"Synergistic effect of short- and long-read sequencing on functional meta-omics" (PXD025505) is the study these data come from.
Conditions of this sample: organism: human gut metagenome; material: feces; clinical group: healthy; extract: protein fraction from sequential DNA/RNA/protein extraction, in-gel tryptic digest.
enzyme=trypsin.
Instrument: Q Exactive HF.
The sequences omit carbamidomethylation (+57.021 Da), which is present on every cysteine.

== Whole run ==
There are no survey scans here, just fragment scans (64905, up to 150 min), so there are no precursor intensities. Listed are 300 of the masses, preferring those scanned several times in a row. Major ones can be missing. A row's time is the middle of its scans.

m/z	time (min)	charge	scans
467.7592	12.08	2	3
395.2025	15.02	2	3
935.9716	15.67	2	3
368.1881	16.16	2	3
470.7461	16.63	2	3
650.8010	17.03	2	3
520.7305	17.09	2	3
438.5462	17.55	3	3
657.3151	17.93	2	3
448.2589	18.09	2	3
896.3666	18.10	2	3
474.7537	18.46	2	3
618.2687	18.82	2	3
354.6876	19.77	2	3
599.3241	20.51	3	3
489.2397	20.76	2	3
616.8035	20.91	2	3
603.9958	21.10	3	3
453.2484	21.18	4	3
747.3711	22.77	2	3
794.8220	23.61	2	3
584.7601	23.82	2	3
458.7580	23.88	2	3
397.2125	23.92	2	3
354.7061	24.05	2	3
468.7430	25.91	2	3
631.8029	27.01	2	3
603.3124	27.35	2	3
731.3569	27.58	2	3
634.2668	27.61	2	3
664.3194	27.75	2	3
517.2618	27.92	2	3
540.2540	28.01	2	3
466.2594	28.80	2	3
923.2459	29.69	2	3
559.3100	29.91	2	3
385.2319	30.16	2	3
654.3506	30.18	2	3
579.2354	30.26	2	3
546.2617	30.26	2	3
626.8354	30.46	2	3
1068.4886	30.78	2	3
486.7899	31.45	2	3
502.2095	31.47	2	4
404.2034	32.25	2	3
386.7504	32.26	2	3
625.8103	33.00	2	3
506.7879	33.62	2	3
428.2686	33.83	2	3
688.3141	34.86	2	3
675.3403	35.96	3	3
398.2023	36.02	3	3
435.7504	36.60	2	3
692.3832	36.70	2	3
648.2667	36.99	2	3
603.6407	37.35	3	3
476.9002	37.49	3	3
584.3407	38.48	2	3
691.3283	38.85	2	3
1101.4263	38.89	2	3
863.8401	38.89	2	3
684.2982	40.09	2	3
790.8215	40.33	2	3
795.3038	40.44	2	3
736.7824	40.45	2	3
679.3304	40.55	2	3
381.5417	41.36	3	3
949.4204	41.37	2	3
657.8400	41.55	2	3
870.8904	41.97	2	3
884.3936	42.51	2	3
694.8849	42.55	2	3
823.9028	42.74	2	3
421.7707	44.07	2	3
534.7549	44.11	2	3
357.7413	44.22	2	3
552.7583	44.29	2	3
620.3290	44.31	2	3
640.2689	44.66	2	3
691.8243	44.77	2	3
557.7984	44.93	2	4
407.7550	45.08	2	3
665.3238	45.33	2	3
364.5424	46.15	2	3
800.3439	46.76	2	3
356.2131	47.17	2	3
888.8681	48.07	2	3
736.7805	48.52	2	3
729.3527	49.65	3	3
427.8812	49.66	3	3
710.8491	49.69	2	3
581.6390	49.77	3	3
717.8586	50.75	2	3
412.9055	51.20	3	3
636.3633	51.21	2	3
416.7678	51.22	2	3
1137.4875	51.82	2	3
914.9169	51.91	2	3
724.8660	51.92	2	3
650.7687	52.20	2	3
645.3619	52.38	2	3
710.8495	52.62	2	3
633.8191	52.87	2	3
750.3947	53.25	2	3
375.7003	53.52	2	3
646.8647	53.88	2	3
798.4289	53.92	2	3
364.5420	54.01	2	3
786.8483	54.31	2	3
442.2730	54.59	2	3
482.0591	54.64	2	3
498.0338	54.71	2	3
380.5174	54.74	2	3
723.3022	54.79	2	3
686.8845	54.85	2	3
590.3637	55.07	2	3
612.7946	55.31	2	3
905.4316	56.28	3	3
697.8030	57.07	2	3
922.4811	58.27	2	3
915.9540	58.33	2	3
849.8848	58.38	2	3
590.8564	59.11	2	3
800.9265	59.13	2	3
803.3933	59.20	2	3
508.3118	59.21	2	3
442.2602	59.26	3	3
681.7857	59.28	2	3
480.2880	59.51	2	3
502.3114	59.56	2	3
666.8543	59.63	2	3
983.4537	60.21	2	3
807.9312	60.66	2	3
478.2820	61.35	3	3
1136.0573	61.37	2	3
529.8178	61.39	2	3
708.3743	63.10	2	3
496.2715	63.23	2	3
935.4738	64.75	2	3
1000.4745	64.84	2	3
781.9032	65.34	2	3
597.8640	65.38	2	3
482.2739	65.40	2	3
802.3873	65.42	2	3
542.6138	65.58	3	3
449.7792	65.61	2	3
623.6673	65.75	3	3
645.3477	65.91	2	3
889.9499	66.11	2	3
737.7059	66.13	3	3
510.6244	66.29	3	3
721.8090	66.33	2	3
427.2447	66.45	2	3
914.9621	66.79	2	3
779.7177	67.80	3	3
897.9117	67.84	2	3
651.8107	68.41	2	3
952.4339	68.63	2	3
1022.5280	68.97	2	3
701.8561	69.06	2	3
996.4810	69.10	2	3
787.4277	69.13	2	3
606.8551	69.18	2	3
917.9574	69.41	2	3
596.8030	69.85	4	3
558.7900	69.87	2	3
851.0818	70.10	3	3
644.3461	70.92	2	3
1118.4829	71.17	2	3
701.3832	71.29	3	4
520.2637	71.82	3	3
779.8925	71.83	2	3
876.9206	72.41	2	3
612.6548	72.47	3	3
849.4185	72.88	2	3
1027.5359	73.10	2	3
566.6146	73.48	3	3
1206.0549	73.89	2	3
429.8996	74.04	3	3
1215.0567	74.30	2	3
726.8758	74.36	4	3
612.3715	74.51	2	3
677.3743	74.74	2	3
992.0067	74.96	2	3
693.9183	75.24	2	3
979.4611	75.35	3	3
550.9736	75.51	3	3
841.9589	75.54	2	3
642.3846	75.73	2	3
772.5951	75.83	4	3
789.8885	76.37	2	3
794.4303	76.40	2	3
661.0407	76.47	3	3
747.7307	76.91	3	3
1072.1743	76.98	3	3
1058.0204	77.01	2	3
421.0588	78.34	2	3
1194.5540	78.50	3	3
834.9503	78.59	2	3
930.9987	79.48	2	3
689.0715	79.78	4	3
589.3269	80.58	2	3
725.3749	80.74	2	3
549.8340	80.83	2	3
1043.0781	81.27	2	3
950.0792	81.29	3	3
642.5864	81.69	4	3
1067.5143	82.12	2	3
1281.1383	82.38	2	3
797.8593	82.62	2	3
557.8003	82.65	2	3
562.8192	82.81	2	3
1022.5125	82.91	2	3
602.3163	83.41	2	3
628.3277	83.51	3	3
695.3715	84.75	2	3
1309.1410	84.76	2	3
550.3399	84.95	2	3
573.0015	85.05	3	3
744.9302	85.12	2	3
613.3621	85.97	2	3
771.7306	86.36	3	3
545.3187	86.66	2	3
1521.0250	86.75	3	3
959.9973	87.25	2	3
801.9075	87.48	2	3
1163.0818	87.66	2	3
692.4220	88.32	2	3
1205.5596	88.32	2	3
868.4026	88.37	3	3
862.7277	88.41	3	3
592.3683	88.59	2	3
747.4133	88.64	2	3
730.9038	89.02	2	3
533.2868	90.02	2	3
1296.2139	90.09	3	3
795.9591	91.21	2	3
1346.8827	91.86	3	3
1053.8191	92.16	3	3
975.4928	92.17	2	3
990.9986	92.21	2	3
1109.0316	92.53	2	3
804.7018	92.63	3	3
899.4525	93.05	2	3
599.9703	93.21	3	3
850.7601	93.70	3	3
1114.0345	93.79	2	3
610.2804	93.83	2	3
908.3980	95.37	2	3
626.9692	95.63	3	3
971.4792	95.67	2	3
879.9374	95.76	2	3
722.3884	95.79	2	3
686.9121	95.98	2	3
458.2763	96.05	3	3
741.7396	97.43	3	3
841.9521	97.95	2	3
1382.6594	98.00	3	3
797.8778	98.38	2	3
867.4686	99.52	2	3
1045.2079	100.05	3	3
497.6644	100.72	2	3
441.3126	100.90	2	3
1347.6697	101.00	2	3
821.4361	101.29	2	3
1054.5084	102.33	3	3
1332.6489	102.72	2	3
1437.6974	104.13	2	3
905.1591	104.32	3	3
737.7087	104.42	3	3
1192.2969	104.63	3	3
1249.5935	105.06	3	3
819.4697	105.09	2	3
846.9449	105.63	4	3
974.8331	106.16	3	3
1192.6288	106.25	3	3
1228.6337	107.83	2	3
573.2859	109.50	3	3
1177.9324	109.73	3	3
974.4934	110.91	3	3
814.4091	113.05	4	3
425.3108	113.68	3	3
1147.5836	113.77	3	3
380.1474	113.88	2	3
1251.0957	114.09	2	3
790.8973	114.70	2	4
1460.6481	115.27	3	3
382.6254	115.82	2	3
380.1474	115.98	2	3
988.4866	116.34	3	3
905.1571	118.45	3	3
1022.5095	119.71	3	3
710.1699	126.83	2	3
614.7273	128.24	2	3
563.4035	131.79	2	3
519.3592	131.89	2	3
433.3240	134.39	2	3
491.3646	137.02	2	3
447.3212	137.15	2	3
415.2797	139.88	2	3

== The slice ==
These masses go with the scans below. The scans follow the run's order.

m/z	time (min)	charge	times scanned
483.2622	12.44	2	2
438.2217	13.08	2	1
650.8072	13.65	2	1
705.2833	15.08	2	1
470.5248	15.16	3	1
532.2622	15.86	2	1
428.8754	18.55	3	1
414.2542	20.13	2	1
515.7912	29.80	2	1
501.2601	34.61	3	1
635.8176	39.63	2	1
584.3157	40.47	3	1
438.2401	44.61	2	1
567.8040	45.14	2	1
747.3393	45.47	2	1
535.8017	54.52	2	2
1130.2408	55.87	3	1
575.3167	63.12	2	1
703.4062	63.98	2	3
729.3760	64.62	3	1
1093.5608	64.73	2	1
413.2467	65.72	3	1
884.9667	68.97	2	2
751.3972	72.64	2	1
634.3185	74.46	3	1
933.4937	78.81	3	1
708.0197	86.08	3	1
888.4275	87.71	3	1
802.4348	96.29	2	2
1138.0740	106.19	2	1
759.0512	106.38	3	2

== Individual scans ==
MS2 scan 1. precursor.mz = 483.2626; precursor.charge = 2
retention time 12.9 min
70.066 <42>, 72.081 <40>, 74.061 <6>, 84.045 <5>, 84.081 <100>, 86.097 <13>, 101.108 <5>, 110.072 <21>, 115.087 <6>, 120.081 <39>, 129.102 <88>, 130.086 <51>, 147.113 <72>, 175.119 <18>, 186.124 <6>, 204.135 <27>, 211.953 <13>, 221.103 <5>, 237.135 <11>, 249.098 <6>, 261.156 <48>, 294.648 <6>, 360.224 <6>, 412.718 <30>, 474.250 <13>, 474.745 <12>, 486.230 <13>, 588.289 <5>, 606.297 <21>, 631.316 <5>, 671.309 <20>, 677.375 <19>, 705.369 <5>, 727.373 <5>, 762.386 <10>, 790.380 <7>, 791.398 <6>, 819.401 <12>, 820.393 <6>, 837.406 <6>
Suggested sequence: RYNATVGGK
Probability: 99%
Other candidates: none
Ions assigned: 147.113: y1, 204.135: y2, 261.156: y3, 360.224: y4, 606.297: b5, 705.369: b6, 762.386: b7, 819.401: b8, 129.102: y1-H2O, 130.086: y1-NH3, 186.124: y2-H2O, 791.398: y8-H2O, 588.289: b5-H2O, 294.648: b5-H2O 2+, 677.375: a6, 474.250: precursor-H2O 2+, 474.745: precursor-NH3 2+, 72.081: immonium V, 74.061: immonium T, 84.081: immonium K-NH3, 101.108: immonium K

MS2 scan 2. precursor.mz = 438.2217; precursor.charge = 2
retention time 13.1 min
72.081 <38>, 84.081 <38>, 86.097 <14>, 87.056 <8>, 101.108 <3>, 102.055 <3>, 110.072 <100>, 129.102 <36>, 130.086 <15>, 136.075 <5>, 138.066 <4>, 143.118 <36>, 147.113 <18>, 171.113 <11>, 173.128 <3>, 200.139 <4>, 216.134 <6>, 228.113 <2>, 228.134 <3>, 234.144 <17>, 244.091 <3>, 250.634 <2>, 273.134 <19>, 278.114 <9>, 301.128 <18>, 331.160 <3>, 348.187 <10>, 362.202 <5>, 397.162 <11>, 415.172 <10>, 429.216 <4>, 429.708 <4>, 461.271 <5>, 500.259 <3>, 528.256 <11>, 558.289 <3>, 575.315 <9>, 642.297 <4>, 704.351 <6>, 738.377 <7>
Suggested sequence: HYNINSK
Probability: 99%
Other candidates: none
Ions assigned: 147.113: y1, 234.144: y2, 348.187: y3, 461.271: y4, 575.315: y5, 738.377: y6, 301.128: b2, 415.172: b3, 528.256: b4, 642.297: b5, 129.102: y1-H2O, 130.086: y1-NH3, 216.134: y2-H2O, 331.160: y3-NH3, 558.289: y5-NH3, 397.162: b3-H2O, 273.134: a2, 500.259: a4, 429.216: precursor-H2O 2+, 429.708: precursor-NH3 2+, 200.139: internal NI-CO, 228.134: internal NI, 278.114: internal YN, 84.081: immonium K-NH3, 86.097: immonium L/I, 87.056: immonium N, 101.108: immonium K, 110.072: immonium H, 136.075: immonium Y

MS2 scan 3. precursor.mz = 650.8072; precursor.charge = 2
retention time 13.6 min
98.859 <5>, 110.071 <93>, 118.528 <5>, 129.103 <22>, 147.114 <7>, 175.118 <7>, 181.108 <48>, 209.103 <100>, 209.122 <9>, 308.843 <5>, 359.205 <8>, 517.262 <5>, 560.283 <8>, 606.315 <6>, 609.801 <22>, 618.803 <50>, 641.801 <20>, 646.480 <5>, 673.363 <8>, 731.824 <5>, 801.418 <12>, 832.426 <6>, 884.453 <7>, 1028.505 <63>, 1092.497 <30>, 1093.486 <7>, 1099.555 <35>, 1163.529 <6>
Suggested sequence: HAGSM[+15.9949]GAISNPSR
Probability: 99%
Other candidates: none
Ions assigned: 175.118: y1, 359.205: y3, 560.283: y5, 673.363: y6, 801.418: y8, 1092.497: y11, 1163.529: y12, 209.103: b2, 884.453: y9-CH4SO, 1028.505: y11-CH4SO, 181.108: a2, 618.803: precursor-CH4SO 2+, 641.801: precursor-H2O 2+, 110.071: immonium H

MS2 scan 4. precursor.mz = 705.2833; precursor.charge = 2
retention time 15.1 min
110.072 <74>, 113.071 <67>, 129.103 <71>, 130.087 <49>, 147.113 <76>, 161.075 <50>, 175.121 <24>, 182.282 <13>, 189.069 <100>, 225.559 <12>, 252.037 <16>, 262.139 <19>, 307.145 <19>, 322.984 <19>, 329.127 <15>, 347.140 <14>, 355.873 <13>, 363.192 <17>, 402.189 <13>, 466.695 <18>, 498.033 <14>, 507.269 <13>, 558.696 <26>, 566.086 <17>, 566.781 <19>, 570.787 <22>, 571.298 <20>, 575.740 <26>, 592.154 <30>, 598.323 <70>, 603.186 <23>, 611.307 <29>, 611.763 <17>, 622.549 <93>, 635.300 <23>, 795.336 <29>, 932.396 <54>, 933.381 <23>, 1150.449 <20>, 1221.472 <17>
Suggested sequence: GMASMHCSANTDK
Probability: 99%
Other candidates: none
Ions assigned: 147.113: y1, 262.139: y2, 363.192: y3, 635.300: y6, 795.336: y7, 932.396: y8, 466.695: y8 2+, 1150.449: y10, 575.740: y10 2+, 189.069: b2, 347.140: b4, 129.103: y1-H2O, 130.087: y1-NH3, 329.127: b4-H2O, 161.075: a2, 110.072: immonium H

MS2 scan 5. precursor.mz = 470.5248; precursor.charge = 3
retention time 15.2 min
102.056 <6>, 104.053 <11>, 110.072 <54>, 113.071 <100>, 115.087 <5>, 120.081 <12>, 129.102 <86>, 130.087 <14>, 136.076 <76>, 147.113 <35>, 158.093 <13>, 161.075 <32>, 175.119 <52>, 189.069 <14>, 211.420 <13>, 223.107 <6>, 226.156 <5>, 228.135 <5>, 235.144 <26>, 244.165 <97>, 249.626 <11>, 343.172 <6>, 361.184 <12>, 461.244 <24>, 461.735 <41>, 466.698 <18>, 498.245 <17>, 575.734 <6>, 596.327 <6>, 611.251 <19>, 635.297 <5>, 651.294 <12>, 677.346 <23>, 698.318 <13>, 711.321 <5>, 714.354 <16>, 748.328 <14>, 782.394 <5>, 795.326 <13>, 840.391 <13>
The same neutral mass as scan 4, at another charge and at about the same time. Recurring here: scan 4's b2, y1, y6, y7, y8 2+ and y10 2+.
Suggested sequence: GMASMHCSANTDK
Probability: 99%
Other candidates: none
Ions assigned: 147.113: y1, 635.297: y6, 795.326: y7, 466.698: y8 2+, 575.734: y10 2+, 611.251: y11 2+, 189.069: b2, 129.102: y1-H2O, 130.087: y1-NH3, 161.075: a2, 104.053: immonium M, 110.072: immonium H

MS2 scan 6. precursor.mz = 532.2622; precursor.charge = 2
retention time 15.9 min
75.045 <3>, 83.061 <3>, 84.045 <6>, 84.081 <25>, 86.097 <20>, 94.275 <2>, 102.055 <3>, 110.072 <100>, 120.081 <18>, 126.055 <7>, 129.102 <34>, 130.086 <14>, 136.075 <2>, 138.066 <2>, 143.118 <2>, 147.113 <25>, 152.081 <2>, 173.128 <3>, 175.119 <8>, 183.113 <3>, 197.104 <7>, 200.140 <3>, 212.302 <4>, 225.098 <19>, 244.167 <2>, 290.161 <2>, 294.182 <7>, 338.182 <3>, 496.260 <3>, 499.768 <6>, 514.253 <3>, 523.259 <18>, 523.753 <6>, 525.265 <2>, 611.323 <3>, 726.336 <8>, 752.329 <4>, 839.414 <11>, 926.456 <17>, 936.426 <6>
Suggested sequence: HSLSNSGSFK
Probability: 99%
Other candidates: none
Ions assigned: 147.113: y1, 294.182: y2, 525.265: y5, 726.336: y7, 839.414: y8, 926.456: y9, 225.098: b2, 338.182: b3, 129.102: y1-H2O, 130.086: y1-NH3, 752.329: b8-H2O, 197.104: a2, 523.259: precursor-H2O 2+, 523.753: precursor-NH3 2+, 84.081: immonium K-NH3, 86.097: immonium L/I, 110.072: immonium H, 120.081: immonium F

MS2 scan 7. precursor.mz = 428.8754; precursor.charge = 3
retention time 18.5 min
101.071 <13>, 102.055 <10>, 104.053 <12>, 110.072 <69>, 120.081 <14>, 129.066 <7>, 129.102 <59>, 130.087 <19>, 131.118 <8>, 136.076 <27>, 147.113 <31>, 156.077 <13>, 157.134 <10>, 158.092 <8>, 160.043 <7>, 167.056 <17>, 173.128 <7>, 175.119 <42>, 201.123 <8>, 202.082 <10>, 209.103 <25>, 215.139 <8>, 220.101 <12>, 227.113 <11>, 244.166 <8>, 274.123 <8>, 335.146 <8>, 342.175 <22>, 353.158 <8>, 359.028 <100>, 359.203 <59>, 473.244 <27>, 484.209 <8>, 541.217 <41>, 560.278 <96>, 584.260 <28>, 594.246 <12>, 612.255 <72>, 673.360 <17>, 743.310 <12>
Compared with scan 3, this peptide measures about 16.00 Da lighter. The peaks in common include that scan's b2, y1, y3, y5 and y6.
Suggested sequence: HAGSMGAISNPSR
Probability: 99%
Other candidates: none
Ions assigned: 175.119: y1, 359.203: y3, 473.244: y4, 560.278: y5, 673.360: y6, 209.103: b2, 353.158: b4, 541.217: b6, 612.255: b7, 158.092: y1-NH3, 342.175: y3-NH3, 335.146: b4-H2O, 594.246: b7-H2O, 584.260: a7, 101.071: internal AG-CO, 129.066: internal AG, 173.128: internal IS-CO, 201.123: internal IS, 202.082: internal SN, 104.053: immonium M, 110.072: immonium H

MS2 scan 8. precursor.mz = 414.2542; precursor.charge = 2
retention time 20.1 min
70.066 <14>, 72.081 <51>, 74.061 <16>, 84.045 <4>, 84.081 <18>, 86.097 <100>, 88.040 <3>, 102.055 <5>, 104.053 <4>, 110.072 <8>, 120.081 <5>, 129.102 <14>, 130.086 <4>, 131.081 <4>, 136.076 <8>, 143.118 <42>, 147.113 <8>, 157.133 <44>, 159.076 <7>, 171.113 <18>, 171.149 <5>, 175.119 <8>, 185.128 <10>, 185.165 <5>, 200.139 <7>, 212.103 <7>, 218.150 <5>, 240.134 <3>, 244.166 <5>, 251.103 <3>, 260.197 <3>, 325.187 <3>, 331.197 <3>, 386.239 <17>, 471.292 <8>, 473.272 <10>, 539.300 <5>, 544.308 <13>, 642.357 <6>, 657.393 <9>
Suggested sequence: AVIASPAAK
Probability: 99%
Other candidates: none
Ions assigned: 147.113: y1, 218.150: y2, 386.239: y4, 473.272: y5, 544.308: y6, 657.393: y7, 171.113: b2, 129.102: y1-H2O, 130.086: y1-NH3, 200.139: y2-H2O, 143.118: a2, 131.081: internal AS-CO, 157.133: internal IA-CO, 159.076: internal AS, 185.128: internal IA, 240.134: internal PAA, 70.066: immonium P, 72.081: immonium V, 84.081: immonium K-NH3, 86.097: immonium L/I

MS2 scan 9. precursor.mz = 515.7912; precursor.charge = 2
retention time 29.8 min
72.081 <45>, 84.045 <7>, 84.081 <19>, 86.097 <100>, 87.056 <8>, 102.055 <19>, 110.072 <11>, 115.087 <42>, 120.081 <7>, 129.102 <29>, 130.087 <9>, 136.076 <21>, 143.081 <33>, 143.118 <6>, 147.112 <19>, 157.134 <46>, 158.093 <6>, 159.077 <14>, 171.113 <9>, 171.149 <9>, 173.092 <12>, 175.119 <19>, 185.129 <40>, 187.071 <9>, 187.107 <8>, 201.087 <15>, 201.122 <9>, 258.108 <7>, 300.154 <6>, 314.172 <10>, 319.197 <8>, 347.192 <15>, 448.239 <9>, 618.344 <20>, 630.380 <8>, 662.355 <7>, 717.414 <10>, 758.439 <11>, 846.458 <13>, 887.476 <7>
Suggested sequence: LAEVAVETAK
Probability: 99%
Other candidates: none
Ions assigned: 147.112: y1, 319.197: y3, 448.239: y4, 618.344: y6, 717.414: y7, 846.458: y8, 185.129: b2, 314.172: b3, 129.102: y1-H2O, 130.087: y1-NH3, 201.122: y2-NH3, 157.134: a2, 143.118: internal VA-CO, 171.113: internal VA, 173.092: internal TA, 201.087: internal AE, 300.154: internal AEV, 72.081: immonium V, 84.045: immonium E-H2O, 84.081: immonium K-NH3, 86.097: immonium L/I, 102.055: immonium E

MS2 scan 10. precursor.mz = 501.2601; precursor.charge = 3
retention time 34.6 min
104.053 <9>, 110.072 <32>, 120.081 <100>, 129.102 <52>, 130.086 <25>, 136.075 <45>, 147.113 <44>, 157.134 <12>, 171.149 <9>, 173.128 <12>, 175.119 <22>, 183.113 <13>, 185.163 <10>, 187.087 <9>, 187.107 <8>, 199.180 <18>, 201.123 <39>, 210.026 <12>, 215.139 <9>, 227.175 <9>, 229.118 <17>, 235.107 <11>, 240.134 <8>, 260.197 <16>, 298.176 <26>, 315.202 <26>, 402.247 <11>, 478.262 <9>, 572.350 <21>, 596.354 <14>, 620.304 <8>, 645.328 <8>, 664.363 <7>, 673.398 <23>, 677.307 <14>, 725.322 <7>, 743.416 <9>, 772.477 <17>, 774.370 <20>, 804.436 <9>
Suggested sequence: AGIHSGDSISVYPAK
Probability: 90%
Other candidates: none
Ions assigned: 147.113: y1, 315.202: y3, 478.262: y4, 664.363: y6, 725.322: b8, 129.102: y1-H2O, 130.086: y1-NH3, 201.123: y2-NH3, 298.176: y3-NH3, 110.072: immonium H, 136.075: immonium Y

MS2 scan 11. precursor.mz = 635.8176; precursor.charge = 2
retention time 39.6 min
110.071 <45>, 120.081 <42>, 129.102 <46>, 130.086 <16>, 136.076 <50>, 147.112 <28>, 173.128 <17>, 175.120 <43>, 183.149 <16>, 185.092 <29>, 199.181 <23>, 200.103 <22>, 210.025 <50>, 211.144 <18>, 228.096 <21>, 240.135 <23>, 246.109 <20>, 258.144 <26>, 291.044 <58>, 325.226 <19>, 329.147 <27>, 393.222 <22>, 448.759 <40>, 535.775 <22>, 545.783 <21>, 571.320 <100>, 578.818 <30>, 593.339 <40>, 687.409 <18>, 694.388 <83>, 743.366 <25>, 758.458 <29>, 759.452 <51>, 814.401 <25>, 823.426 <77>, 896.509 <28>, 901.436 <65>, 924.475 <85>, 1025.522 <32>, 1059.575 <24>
Suggested sequence: SGTTTETSLAFR
Probability: 99%
Other candidates: none
Ions assigned: 175.120: y1, 393.222: y3, 593.339: y5, 694.388: y6, 823.426: y7, 924.475: y8, 1025.522: y9, 246.109: b3, 228.096: b3-H2O, 329.147: b4-H2O, 120.081: immonium F
Probably co-isolated: VGTISAGDPEIGR, 2+, precursor 636.33. Ions: 258.144: b3, 571.320: y5, 743.366: y7, 814.401: y8, 901.436: y9

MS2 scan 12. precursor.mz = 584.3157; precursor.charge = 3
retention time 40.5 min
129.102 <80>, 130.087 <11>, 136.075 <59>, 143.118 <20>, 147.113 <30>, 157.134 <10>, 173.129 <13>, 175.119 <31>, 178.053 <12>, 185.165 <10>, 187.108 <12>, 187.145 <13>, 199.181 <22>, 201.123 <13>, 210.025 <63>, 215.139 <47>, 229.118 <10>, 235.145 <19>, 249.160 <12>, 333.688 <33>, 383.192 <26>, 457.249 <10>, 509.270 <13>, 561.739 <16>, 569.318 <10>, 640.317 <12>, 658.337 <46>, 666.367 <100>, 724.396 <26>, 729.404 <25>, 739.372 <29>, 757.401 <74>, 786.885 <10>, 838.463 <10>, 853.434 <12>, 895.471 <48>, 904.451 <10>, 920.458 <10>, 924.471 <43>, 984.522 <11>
Suggested sequence: RMEIGAVVGATPASHVR
Probability: 99%
Other candidates: none
Ions assigned: 175.119: y1, 569.318: y5, 666.367: y6, 333.688: y6 2+, 838.463: y8, 895.471: y9, 658.337: b6, 757.401: b7, 457.249: b9 2+, 984.522: b10, 739.372: b15 2+, 640.317: b6-H2O, 729.404: a7

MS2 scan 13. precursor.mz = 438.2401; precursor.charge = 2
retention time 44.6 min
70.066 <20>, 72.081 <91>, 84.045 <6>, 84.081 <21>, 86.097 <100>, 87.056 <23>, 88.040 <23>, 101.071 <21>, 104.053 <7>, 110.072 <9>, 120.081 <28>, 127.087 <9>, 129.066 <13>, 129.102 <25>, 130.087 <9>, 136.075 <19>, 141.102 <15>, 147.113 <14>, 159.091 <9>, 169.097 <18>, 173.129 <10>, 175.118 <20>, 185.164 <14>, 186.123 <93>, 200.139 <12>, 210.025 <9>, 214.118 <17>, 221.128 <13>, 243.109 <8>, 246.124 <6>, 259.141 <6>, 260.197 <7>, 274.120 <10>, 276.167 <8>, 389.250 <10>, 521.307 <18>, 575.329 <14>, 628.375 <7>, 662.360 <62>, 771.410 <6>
Suggested sequence: NVSWLTR
Probability: 99%
Other candidates: none
Ions assigned: 175.118: y1, 276.167: y2, 389.250: y3, 575.329: y4, 662.360: y5, 214.118: b2, 259.141: y2-NH3, 87.056: a1, 186.123: a2, 246.124: internal SW-CO, 274.120: internal SW, 72.081: immonium V, 86.097: immonium L/I, 159.091: immonium W

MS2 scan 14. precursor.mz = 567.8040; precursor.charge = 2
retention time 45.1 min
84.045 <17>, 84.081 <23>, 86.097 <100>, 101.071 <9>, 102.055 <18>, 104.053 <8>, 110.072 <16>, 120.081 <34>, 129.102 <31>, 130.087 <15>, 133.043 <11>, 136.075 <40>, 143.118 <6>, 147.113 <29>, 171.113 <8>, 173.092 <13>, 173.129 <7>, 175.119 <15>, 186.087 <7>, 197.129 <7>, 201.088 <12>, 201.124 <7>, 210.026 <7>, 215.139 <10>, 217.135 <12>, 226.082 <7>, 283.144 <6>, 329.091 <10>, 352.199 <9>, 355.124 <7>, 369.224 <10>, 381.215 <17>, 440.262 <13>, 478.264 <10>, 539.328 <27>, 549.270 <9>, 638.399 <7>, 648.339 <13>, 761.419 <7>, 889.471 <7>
Suggested sequence: AEIEITPAYK
Probability: 90%
Other candidates: none
Ions assigned: 147.113: y1, 381.215: y3, 478.264: y4, 201.088: b2, 129.102: y1-H2O, 130.087: y1-NH3, 173.092: a2, 84.045: immonium E-H2O, 84.081: immonium K-NH3, 86.097: immonium L/I, 102.055: immonium E, 136.075: immonium Y

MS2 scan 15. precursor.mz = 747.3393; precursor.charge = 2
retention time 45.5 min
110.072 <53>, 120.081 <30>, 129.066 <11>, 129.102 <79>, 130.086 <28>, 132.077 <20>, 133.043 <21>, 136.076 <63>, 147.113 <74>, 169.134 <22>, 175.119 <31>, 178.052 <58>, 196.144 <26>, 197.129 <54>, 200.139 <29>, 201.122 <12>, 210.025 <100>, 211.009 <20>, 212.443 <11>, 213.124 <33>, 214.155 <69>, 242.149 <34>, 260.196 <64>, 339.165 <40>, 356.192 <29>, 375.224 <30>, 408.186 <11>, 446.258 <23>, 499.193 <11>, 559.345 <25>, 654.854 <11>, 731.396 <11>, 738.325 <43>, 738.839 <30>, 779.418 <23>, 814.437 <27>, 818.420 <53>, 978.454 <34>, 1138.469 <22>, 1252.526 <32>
Suggested sequence: QLNCCSGDLADLK
Probability: 99%
Other candidates: none
Ions assigned: 147.113: y1, 260.196: y2, 375.224: y3, 446.258: y4, 559.345: y5, 731.396: y7, 818.420: y8, 978.454: y9, 1138.469: y10, 1252.526: y11, 242.149: b2, 356.192: b3, 129.102: y1-H2O, 130.086: y1-NH3, 339.165: b3-NH3, 499.193: b4-NH3, 214.155: a2, 738.325: precursor-H2O 2+, 738.839: precursor-NH3 2+, 133.043: immonium C(cam)

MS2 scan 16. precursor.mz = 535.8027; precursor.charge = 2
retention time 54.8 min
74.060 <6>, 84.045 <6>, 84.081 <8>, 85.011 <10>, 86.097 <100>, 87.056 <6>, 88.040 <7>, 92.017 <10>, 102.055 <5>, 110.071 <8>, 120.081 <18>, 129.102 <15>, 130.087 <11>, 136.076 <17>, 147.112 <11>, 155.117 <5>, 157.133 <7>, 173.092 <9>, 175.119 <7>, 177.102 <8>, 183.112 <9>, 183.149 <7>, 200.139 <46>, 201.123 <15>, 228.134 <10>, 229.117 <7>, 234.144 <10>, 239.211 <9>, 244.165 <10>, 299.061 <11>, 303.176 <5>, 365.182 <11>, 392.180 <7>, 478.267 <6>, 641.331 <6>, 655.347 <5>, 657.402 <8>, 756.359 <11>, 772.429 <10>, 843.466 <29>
Suggested sequence: NIADQIIAGR
Probability: 99%
Other candidates: none
Ions assigned: 175.119: y1, 303.176: y3, 657.402: y6, 772.429: y7, 843.466: y8, 228.134: b2, 87.056: a1, 200.139: a2, 84.045: immonium Q-NH3, 86.097: immonium L/I, 88.040: immonium D

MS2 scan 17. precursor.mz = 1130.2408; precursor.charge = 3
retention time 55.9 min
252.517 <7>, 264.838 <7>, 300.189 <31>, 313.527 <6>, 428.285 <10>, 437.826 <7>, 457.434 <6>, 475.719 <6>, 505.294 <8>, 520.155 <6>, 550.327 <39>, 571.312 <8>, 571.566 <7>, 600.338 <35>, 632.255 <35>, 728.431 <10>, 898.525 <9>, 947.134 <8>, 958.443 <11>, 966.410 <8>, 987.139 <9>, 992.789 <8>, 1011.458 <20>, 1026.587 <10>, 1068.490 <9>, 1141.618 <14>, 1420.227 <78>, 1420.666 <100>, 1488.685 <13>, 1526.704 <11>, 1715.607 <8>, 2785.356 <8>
Suggested sequence: SLVIHPATTTHSQCTEEELLDQGIKPNTIR
Probability: 60%
Other candidates: other (40%)
Ions assigned: 600.338: y5, 728.431: y6, 1026.587: y9, 1141.618: y10, 571.312: y10 2+, 300.189: b3, 550.327: b5, 1011.458: b18 2+

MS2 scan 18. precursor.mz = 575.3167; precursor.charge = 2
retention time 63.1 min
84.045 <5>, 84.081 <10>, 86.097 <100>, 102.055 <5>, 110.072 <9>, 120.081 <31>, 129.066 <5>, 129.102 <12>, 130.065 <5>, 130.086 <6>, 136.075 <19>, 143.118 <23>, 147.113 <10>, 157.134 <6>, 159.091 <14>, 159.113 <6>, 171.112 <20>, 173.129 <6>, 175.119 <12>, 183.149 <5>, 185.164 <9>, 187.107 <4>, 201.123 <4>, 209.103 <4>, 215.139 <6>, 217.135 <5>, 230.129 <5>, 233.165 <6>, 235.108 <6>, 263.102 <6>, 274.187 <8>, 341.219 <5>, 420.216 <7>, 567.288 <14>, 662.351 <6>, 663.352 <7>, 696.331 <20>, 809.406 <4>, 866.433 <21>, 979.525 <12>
Suggested sequence: AVLGIEFGSTR
Probability: 99%
Other candidates: none
Ions assigned: 175.119: y1, 420.216: y4, 567.288: y5, 696.331: y6, 809.406: y7, 866.433: y8, 979.525: y9, 171.112: b2, 341.219: b4, 143.118: a2, 84.045: immonium E-H2O, 86.097: immonium L/I, 102.055: immonium E, 120.081: immonium F

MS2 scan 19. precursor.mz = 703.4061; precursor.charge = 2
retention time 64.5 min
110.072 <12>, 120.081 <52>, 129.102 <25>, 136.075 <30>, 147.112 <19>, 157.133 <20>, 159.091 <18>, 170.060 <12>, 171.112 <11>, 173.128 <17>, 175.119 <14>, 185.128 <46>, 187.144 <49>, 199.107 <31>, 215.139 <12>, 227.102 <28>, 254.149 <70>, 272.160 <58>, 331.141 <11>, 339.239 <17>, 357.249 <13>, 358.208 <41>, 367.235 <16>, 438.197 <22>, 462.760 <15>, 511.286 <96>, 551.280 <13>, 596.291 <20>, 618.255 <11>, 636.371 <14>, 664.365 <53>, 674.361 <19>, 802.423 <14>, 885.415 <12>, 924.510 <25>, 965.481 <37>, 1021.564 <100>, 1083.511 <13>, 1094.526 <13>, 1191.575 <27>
Suggested sequence: LASLPPAGDILPNK
Probability: 90%
Other candidates: none
Ions assigned: 147.112: y1, 358.208: y3, 924.510: y9, 462.760: y9 2+, 1021.564: y10, 511.286: y10 2+, 185.128: b2, 272.160: b3, 129.102: y1-H2O, 254.149: b3-H2O, 367.235: b4-H2O, 157.133: a2, 438.197: internal PPAGD, 551.280: internal PPAGDI

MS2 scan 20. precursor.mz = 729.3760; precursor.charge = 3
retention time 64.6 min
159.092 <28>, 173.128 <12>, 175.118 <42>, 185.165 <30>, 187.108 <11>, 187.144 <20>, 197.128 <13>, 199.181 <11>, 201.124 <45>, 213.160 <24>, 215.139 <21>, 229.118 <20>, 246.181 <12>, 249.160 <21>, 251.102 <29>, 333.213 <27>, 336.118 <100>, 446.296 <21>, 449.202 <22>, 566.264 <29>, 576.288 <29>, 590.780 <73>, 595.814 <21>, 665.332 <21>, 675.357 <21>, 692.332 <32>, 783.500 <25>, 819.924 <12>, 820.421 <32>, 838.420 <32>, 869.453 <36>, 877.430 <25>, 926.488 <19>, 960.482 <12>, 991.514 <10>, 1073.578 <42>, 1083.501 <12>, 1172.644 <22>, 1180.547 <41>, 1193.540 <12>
Suggested sequence: DGYIVTNNHVIDNADVISVK
Probability: 90%
Other candidates: none
Ions assigned: 246.181: y2, 333.213: y3, 446.296: y4, 1073.578: y10, 1172.644: y11, 819.924: y15 2+, 869.453: y16 2+, 336.118: b3, 449.202: b4, 215.139: y4-NH3 2+

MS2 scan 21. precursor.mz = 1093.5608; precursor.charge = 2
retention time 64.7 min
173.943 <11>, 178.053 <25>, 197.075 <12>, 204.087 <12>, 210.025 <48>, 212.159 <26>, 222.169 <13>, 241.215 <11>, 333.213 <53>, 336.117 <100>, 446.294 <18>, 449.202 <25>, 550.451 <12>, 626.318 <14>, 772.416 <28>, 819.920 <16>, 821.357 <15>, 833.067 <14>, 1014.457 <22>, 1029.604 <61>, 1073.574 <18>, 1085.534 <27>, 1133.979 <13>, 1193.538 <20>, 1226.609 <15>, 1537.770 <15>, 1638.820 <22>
The same neutral mass as scan 20, in a different charge state and at about the same time. The peaks in common include that scan's b3, b4, y3, y4, y10 and y15 2+.
Suggested sequence: DGYIVTNNHVIDNADVISVK
Probability: 90%
Other candidates: none
Ions assigned: 333.213: y3, 446.294: y4, 1073.574: y10, 1537.770: y14, 1638.820: y15, 819.920: y15 2+, 336.117: b3, 449.202: b4, 1014.457: b9, 1226.609: b11

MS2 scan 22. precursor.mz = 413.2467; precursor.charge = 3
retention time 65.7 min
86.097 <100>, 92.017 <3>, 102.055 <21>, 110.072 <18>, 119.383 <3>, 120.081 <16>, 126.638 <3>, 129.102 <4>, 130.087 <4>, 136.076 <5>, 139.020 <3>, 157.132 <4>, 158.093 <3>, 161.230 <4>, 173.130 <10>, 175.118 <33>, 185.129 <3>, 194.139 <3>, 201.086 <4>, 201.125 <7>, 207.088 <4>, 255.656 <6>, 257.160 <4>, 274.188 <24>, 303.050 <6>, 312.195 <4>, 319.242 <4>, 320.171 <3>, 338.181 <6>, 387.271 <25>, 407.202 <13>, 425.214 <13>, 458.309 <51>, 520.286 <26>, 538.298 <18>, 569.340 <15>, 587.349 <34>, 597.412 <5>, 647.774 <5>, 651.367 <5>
Suggested sequence: TVHSLIEALVR
Probability: 99%
Other candidates: none
Ions assigned: 175.118: y1, 274.188: y2, 387.271: y3, 194.139: y3 2+, 458.309: y4, 587.349: y5, 201.125: b2, 338.181: b3, 425.214: b4, 538.298: b5, 158.093: y1-NH3, 257.160: y2-NH3, 569.340: y5-H2O, 320.171: b3-H2O, 407.202: b4-H2O, 520.286: b5-H2O, 173.130: a2, 157.132: internal AL-CO, 185.129: internal AL, 201.086: internal EA, 86.097: immonium L/I, 102.055: immonium E, 110.072: immonium H

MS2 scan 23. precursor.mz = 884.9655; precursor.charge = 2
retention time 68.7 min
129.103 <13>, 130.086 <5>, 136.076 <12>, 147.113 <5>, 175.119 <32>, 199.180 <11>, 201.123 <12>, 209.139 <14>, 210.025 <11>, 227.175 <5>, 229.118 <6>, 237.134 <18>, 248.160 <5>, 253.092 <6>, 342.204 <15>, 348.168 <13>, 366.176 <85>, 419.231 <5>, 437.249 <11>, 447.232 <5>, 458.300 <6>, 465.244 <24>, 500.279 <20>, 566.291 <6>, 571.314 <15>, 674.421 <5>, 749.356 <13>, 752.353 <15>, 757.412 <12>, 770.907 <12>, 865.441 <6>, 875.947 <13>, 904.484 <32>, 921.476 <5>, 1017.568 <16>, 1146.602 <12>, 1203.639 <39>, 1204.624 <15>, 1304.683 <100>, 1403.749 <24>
Suggested sequence: IDHVTGEIFSVAPLDR
Probability: 99%
Other candidates: none
Ions assigned: 175.119: y1, 500.279: y4, 571.314: y5, 757.412: y7, 904.484: y8, 1017.568: y9, 1146.602: y10, 1203.639: y11, 1304.683: y12, 1403.749: y13, 770.907: y14 2+, 229.118: b2, 366.176: b3, 465.244: b4, 566.291: b5, 752.353: b7, 865.441: b8, 348.168: b3-H2O, 447.232: b4-H2O, 201.123: a2, 437.249: a4, 875.947: precursor-H2O 2+, 209.139: internal HV-CO, 237.134: internal HV, 253.092: internal DH

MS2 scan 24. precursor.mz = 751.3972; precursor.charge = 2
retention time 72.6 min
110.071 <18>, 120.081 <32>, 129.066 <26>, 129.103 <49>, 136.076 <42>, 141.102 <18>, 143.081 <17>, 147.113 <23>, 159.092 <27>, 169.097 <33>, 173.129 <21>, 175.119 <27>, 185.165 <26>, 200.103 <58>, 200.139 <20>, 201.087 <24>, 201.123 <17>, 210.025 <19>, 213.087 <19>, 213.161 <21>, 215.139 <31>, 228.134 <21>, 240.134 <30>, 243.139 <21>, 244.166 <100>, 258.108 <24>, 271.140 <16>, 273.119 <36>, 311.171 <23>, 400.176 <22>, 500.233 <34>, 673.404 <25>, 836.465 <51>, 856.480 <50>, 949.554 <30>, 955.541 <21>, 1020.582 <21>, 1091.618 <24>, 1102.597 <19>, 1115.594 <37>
Suggested sequence: AAGAEFVGAEELIPK
Probability: 99%
Other candidates: none
Ions assigned: 147.113: y1, 244.166: y2, 856.480: y8, 955.541: y9, 1102.597: y10, 143.081: b2, 200.103: b3, 271.140: b4, 400.176: b5, 129.103: y1-H2O, 228.134: internal VGA, 258.108: internal GAE, 120.081: immonium F

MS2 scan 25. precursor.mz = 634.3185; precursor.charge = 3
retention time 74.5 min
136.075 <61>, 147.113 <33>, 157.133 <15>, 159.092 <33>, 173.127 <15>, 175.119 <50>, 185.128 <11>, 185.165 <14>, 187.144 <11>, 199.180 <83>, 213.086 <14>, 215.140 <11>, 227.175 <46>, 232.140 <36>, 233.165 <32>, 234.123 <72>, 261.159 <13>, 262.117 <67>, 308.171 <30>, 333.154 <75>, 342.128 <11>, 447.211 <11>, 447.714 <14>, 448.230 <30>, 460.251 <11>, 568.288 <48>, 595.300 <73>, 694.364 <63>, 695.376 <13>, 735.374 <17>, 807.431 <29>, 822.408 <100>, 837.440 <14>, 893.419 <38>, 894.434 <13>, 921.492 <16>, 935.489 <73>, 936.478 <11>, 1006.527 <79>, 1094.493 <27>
Suggested sequence: HGIPYPDEANLVFLCR
Probability: 99%
Other candidates: none
Ions assigned: 175.119: y1, 448.230: y3, 595.300: y4, 694.364: y5, 921.492: y7, 308.171: b3, 568.288: b5, 1094.493: b10, 342.128: internal PDE, 136.075: immonium Y

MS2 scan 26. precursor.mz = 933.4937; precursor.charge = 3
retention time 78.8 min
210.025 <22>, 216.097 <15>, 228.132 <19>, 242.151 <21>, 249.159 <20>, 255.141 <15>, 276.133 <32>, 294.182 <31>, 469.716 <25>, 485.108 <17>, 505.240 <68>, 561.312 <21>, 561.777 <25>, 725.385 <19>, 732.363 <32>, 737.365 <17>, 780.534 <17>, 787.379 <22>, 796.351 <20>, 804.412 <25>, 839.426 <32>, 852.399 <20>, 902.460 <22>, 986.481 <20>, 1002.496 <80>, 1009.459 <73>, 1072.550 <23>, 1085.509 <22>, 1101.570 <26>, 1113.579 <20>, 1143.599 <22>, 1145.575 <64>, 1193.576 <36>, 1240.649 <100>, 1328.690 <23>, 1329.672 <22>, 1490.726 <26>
Suggested sequence: TNHSIQDAAALAIYSPAGIVVHTGDFK at M+2
Probability: 90%
Other candidates: none
Ions assigned: 294.182: y2, 902.460: y8, 1072.550: y10, 1143.599: y11, 1240.649: y12, 1490.726: y14, 216.097: b2, 796.351: b7, 469.716: b9 2+, 1009.459: b10, 505.240: b10 2+, 561.777: b11 2+, 1193.576: b12, 737.365: y14-NH3 2+, 1113.579: y22-H2O 2+

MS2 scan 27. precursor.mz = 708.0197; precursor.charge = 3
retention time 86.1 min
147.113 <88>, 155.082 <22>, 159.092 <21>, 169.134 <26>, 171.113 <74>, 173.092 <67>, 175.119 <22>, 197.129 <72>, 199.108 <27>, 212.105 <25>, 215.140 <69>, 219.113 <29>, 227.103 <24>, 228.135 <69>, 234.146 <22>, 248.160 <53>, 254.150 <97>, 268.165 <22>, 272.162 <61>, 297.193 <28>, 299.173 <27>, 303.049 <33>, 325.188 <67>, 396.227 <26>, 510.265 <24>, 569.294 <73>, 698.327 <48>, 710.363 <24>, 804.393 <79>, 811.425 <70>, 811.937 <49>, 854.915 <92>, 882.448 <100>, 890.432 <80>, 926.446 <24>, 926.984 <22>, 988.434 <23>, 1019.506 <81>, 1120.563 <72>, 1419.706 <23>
Suggested sequence: GLTAATGMDALTHAIEGYTTK
Probability: 99%
Other candidates: none
Ions assigned: 147.113: y1, 248.160: y2, 569.294: y5, 698.327: y6, 811.425: y7, 882.448: y8, 1019.506: y9, 510.265: y9 2+, 1120.563: y10, 1419.706: y13, 710.363: y13 2+, 804.393: y15 2+, 854.915: y16 2+, 890.432: y17 2+, 171.113: b2, 272.162: b3, 254.150: b3-H2O, 325.188: b4-H2O, 396.227: b5-H2O, 155.082: internal TA-H2O, 173.092: internal TA, 197.129: internal LT-H2O, 215.140: internal LT

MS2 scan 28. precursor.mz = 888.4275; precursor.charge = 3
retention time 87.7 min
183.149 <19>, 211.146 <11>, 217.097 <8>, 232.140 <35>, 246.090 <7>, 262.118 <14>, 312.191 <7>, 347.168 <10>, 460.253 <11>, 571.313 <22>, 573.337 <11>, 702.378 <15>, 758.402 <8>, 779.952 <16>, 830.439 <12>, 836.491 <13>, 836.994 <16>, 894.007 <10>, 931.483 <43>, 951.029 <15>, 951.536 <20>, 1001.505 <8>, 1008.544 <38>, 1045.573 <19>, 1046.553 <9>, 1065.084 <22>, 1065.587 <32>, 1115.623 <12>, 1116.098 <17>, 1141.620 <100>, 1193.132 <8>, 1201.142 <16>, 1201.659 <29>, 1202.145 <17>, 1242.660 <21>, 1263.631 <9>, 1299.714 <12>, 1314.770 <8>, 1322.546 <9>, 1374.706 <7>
Suggested sequence: AVNSLDEEGEYDVTPITQEIIDGR
Probability: 90%
Other candidates: none
Ions assigned: 232.140: y2, 347.168: y3, 460.253: y4, 573.337: y5, 702.378: y6, 830.439: y7, 931.483: y8, 1141.620: y10, 571.313: y10 2+, 1242.660: y11, 1322.546: b12, 183.149: internal PI-CO, 211.146: internal PI, 312.191: internal TPI

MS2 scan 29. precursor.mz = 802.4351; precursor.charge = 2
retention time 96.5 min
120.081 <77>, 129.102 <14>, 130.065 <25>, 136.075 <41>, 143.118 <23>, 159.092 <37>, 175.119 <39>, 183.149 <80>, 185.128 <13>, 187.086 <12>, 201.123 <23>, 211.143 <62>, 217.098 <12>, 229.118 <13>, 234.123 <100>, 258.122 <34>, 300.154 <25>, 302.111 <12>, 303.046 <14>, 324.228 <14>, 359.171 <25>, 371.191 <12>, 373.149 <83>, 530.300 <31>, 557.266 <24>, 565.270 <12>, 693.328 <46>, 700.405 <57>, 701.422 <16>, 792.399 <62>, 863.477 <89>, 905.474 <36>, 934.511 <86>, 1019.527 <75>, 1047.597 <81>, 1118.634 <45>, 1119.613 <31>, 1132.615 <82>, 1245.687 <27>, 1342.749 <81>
Suggested sequence: AWDLALAYGLGIGGAR
Probability: 99%
Other candidates: none
Ions assigned: 175.119: y1, 530.300: y6, 700.405: y8, 863.477: y9, 934.511: y10, 1047.597: y11, 1118.634: y12, 258.122: b2, 373.149: b3, 557.266: b5, 300.154: internal DLA, 136.075: immonium Y, 159.092: immonium W

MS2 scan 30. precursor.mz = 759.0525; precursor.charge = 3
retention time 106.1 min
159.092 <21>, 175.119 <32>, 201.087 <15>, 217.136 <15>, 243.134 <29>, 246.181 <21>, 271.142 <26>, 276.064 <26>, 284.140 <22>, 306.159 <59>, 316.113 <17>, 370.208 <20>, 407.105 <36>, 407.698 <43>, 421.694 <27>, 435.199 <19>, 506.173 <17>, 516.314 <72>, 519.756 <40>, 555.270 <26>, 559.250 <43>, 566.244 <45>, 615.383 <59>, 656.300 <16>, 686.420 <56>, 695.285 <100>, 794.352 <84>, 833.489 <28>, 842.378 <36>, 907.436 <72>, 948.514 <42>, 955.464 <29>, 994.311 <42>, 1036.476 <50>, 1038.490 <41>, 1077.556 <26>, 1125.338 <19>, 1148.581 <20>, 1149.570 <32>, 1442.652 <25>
Suggested sequence: FPEANPWLTAAEDFAVGNVVK
Probability: 99%
Other candidates: none
Ions assigned: 246.181: y2, 516.314: y5, 615.383: y6, 686.420: y7, 833.489: y8, 948.514: y9, 1077.556: y10, 1148.581: y11, 559.250: b5, 656.300: b6, 842.378: b7, 955.464: b8, 1442.652: b13, 1038.490: b9-H2O, 217.136: a2, 271.142: internal VGN, 316.113: internal AED, 370.208: internal VGNV, 159.092: immonium W

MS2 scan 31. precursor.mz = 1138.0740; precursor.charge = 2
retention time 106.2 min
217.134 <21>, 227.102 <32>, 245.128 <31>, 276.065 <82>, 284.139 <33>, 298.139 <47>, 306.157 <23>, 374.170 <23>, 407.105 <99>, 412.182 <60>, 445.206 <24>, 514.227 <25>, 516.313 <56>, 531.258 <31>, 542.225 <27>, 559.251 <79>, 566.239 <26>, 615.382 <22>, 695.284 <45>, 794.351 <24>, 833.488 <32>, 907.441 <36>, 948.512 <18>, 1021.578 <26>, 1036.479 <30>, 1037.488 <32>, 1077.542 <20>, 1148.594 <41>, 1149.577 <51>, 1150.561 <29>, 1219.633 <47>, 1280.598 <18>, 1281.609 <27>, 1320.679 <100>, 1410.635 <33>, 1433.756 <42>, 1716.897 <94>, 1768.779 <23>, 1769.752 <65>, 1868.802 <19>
The same neutral mass as scan 30, at another charge and at about the same time. The peaks in common include that scan's b5, y5, y6, y8, y9 and y11.
Suggested sequence: FPEANPWLTAAEDFAVGNVVK
Probability: 99%
Other candidates: none
Ions assigned: 516.313: y5, 615.382: y6, 833.488: y8, 948.512: y9, 1148.594: y11, 1219.633: y12, 1320.679: y13, 1433.756: y14, 1716.897: y16, 245.128: b2, 374.170: b3, 445.206: b4, 559.251: b5, 542.225: b5-NH3, 217.134: a2, 531.258: a5, 227.102: internal PE, 284.139: internal PW, 298.139: internal PEA, 412.182: internal PEAN
Probably co-isolated: CDMVDDEEMLELVEMEMR, 2+, precursor 1137.46. Ions: 276.065: b2, 306.157: y2, 407.105: b3, 566.239: y4, 695.284: y5, 794.351: y6, 907.441: y7, 1036.479: y8, 1280.598: y10

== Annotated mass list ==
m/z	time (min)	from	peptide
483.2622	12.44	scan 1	RYNATVGGK
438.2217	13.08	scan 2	HYNINSK
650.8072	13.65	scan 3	HAGSM[+15.9949]GAISNPSR
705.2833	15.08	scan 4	GMASMHCSANTDK
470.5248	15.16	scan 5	GMASMHCSANTDK
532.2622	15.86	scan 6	HSLSNSGSFK
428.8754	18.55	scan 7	HAGSMGAISNPSR
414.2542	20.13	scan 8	AVIASPAAK
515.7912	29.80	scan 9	LAEVAVETAK
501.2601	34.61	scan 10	AGIHSGDSISVYPAK
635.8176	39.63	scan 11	SGTTTETSLAFR
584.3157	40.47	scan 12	RMEIGAVVGATPASHVR
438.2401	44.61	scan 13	NVSWLTR
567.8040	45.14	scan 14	AEIEITPAYK
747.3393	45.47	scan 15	QLNCCSGDLADLK
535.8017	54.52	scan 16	NIADQIIAGR
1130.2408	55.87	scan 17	SLVIHPATTTHSQCTEEELLDQGIKPNTIR (uncertain)
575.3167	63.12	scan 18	AVLGIEFGSTR
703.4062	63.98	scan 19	LASLPPAGDILPNK
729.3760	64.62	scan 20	DGYIVTNNHVIDNADVISVK
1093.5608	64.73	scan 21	DGYIVTNNHVIDNADVISVK
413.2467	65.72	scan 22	TVHSLIEALVR
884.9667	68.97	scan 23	IDHVTGEIFSVAPLDR
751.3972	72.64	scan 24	AAGAEFVGAEELIPK
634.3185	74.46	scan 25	HGIPYPDEANLVFLCR
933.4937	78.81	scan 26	TNHSIQDAAALAIYSPAGIVVHTGDFK at M+2
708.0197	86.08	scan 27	GLTAATGMDALTHAIEGYTTK
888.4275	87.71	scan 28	AVNSLDEEGEYDVTPITQEIIDGR
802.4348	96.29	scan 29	AWDLALAYGLGIGGAR
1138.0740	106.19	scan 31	FPEANPWLTAAEDFAVGNVVK
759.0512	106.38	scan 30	FPEANPWLTAAEDFAVGNVVK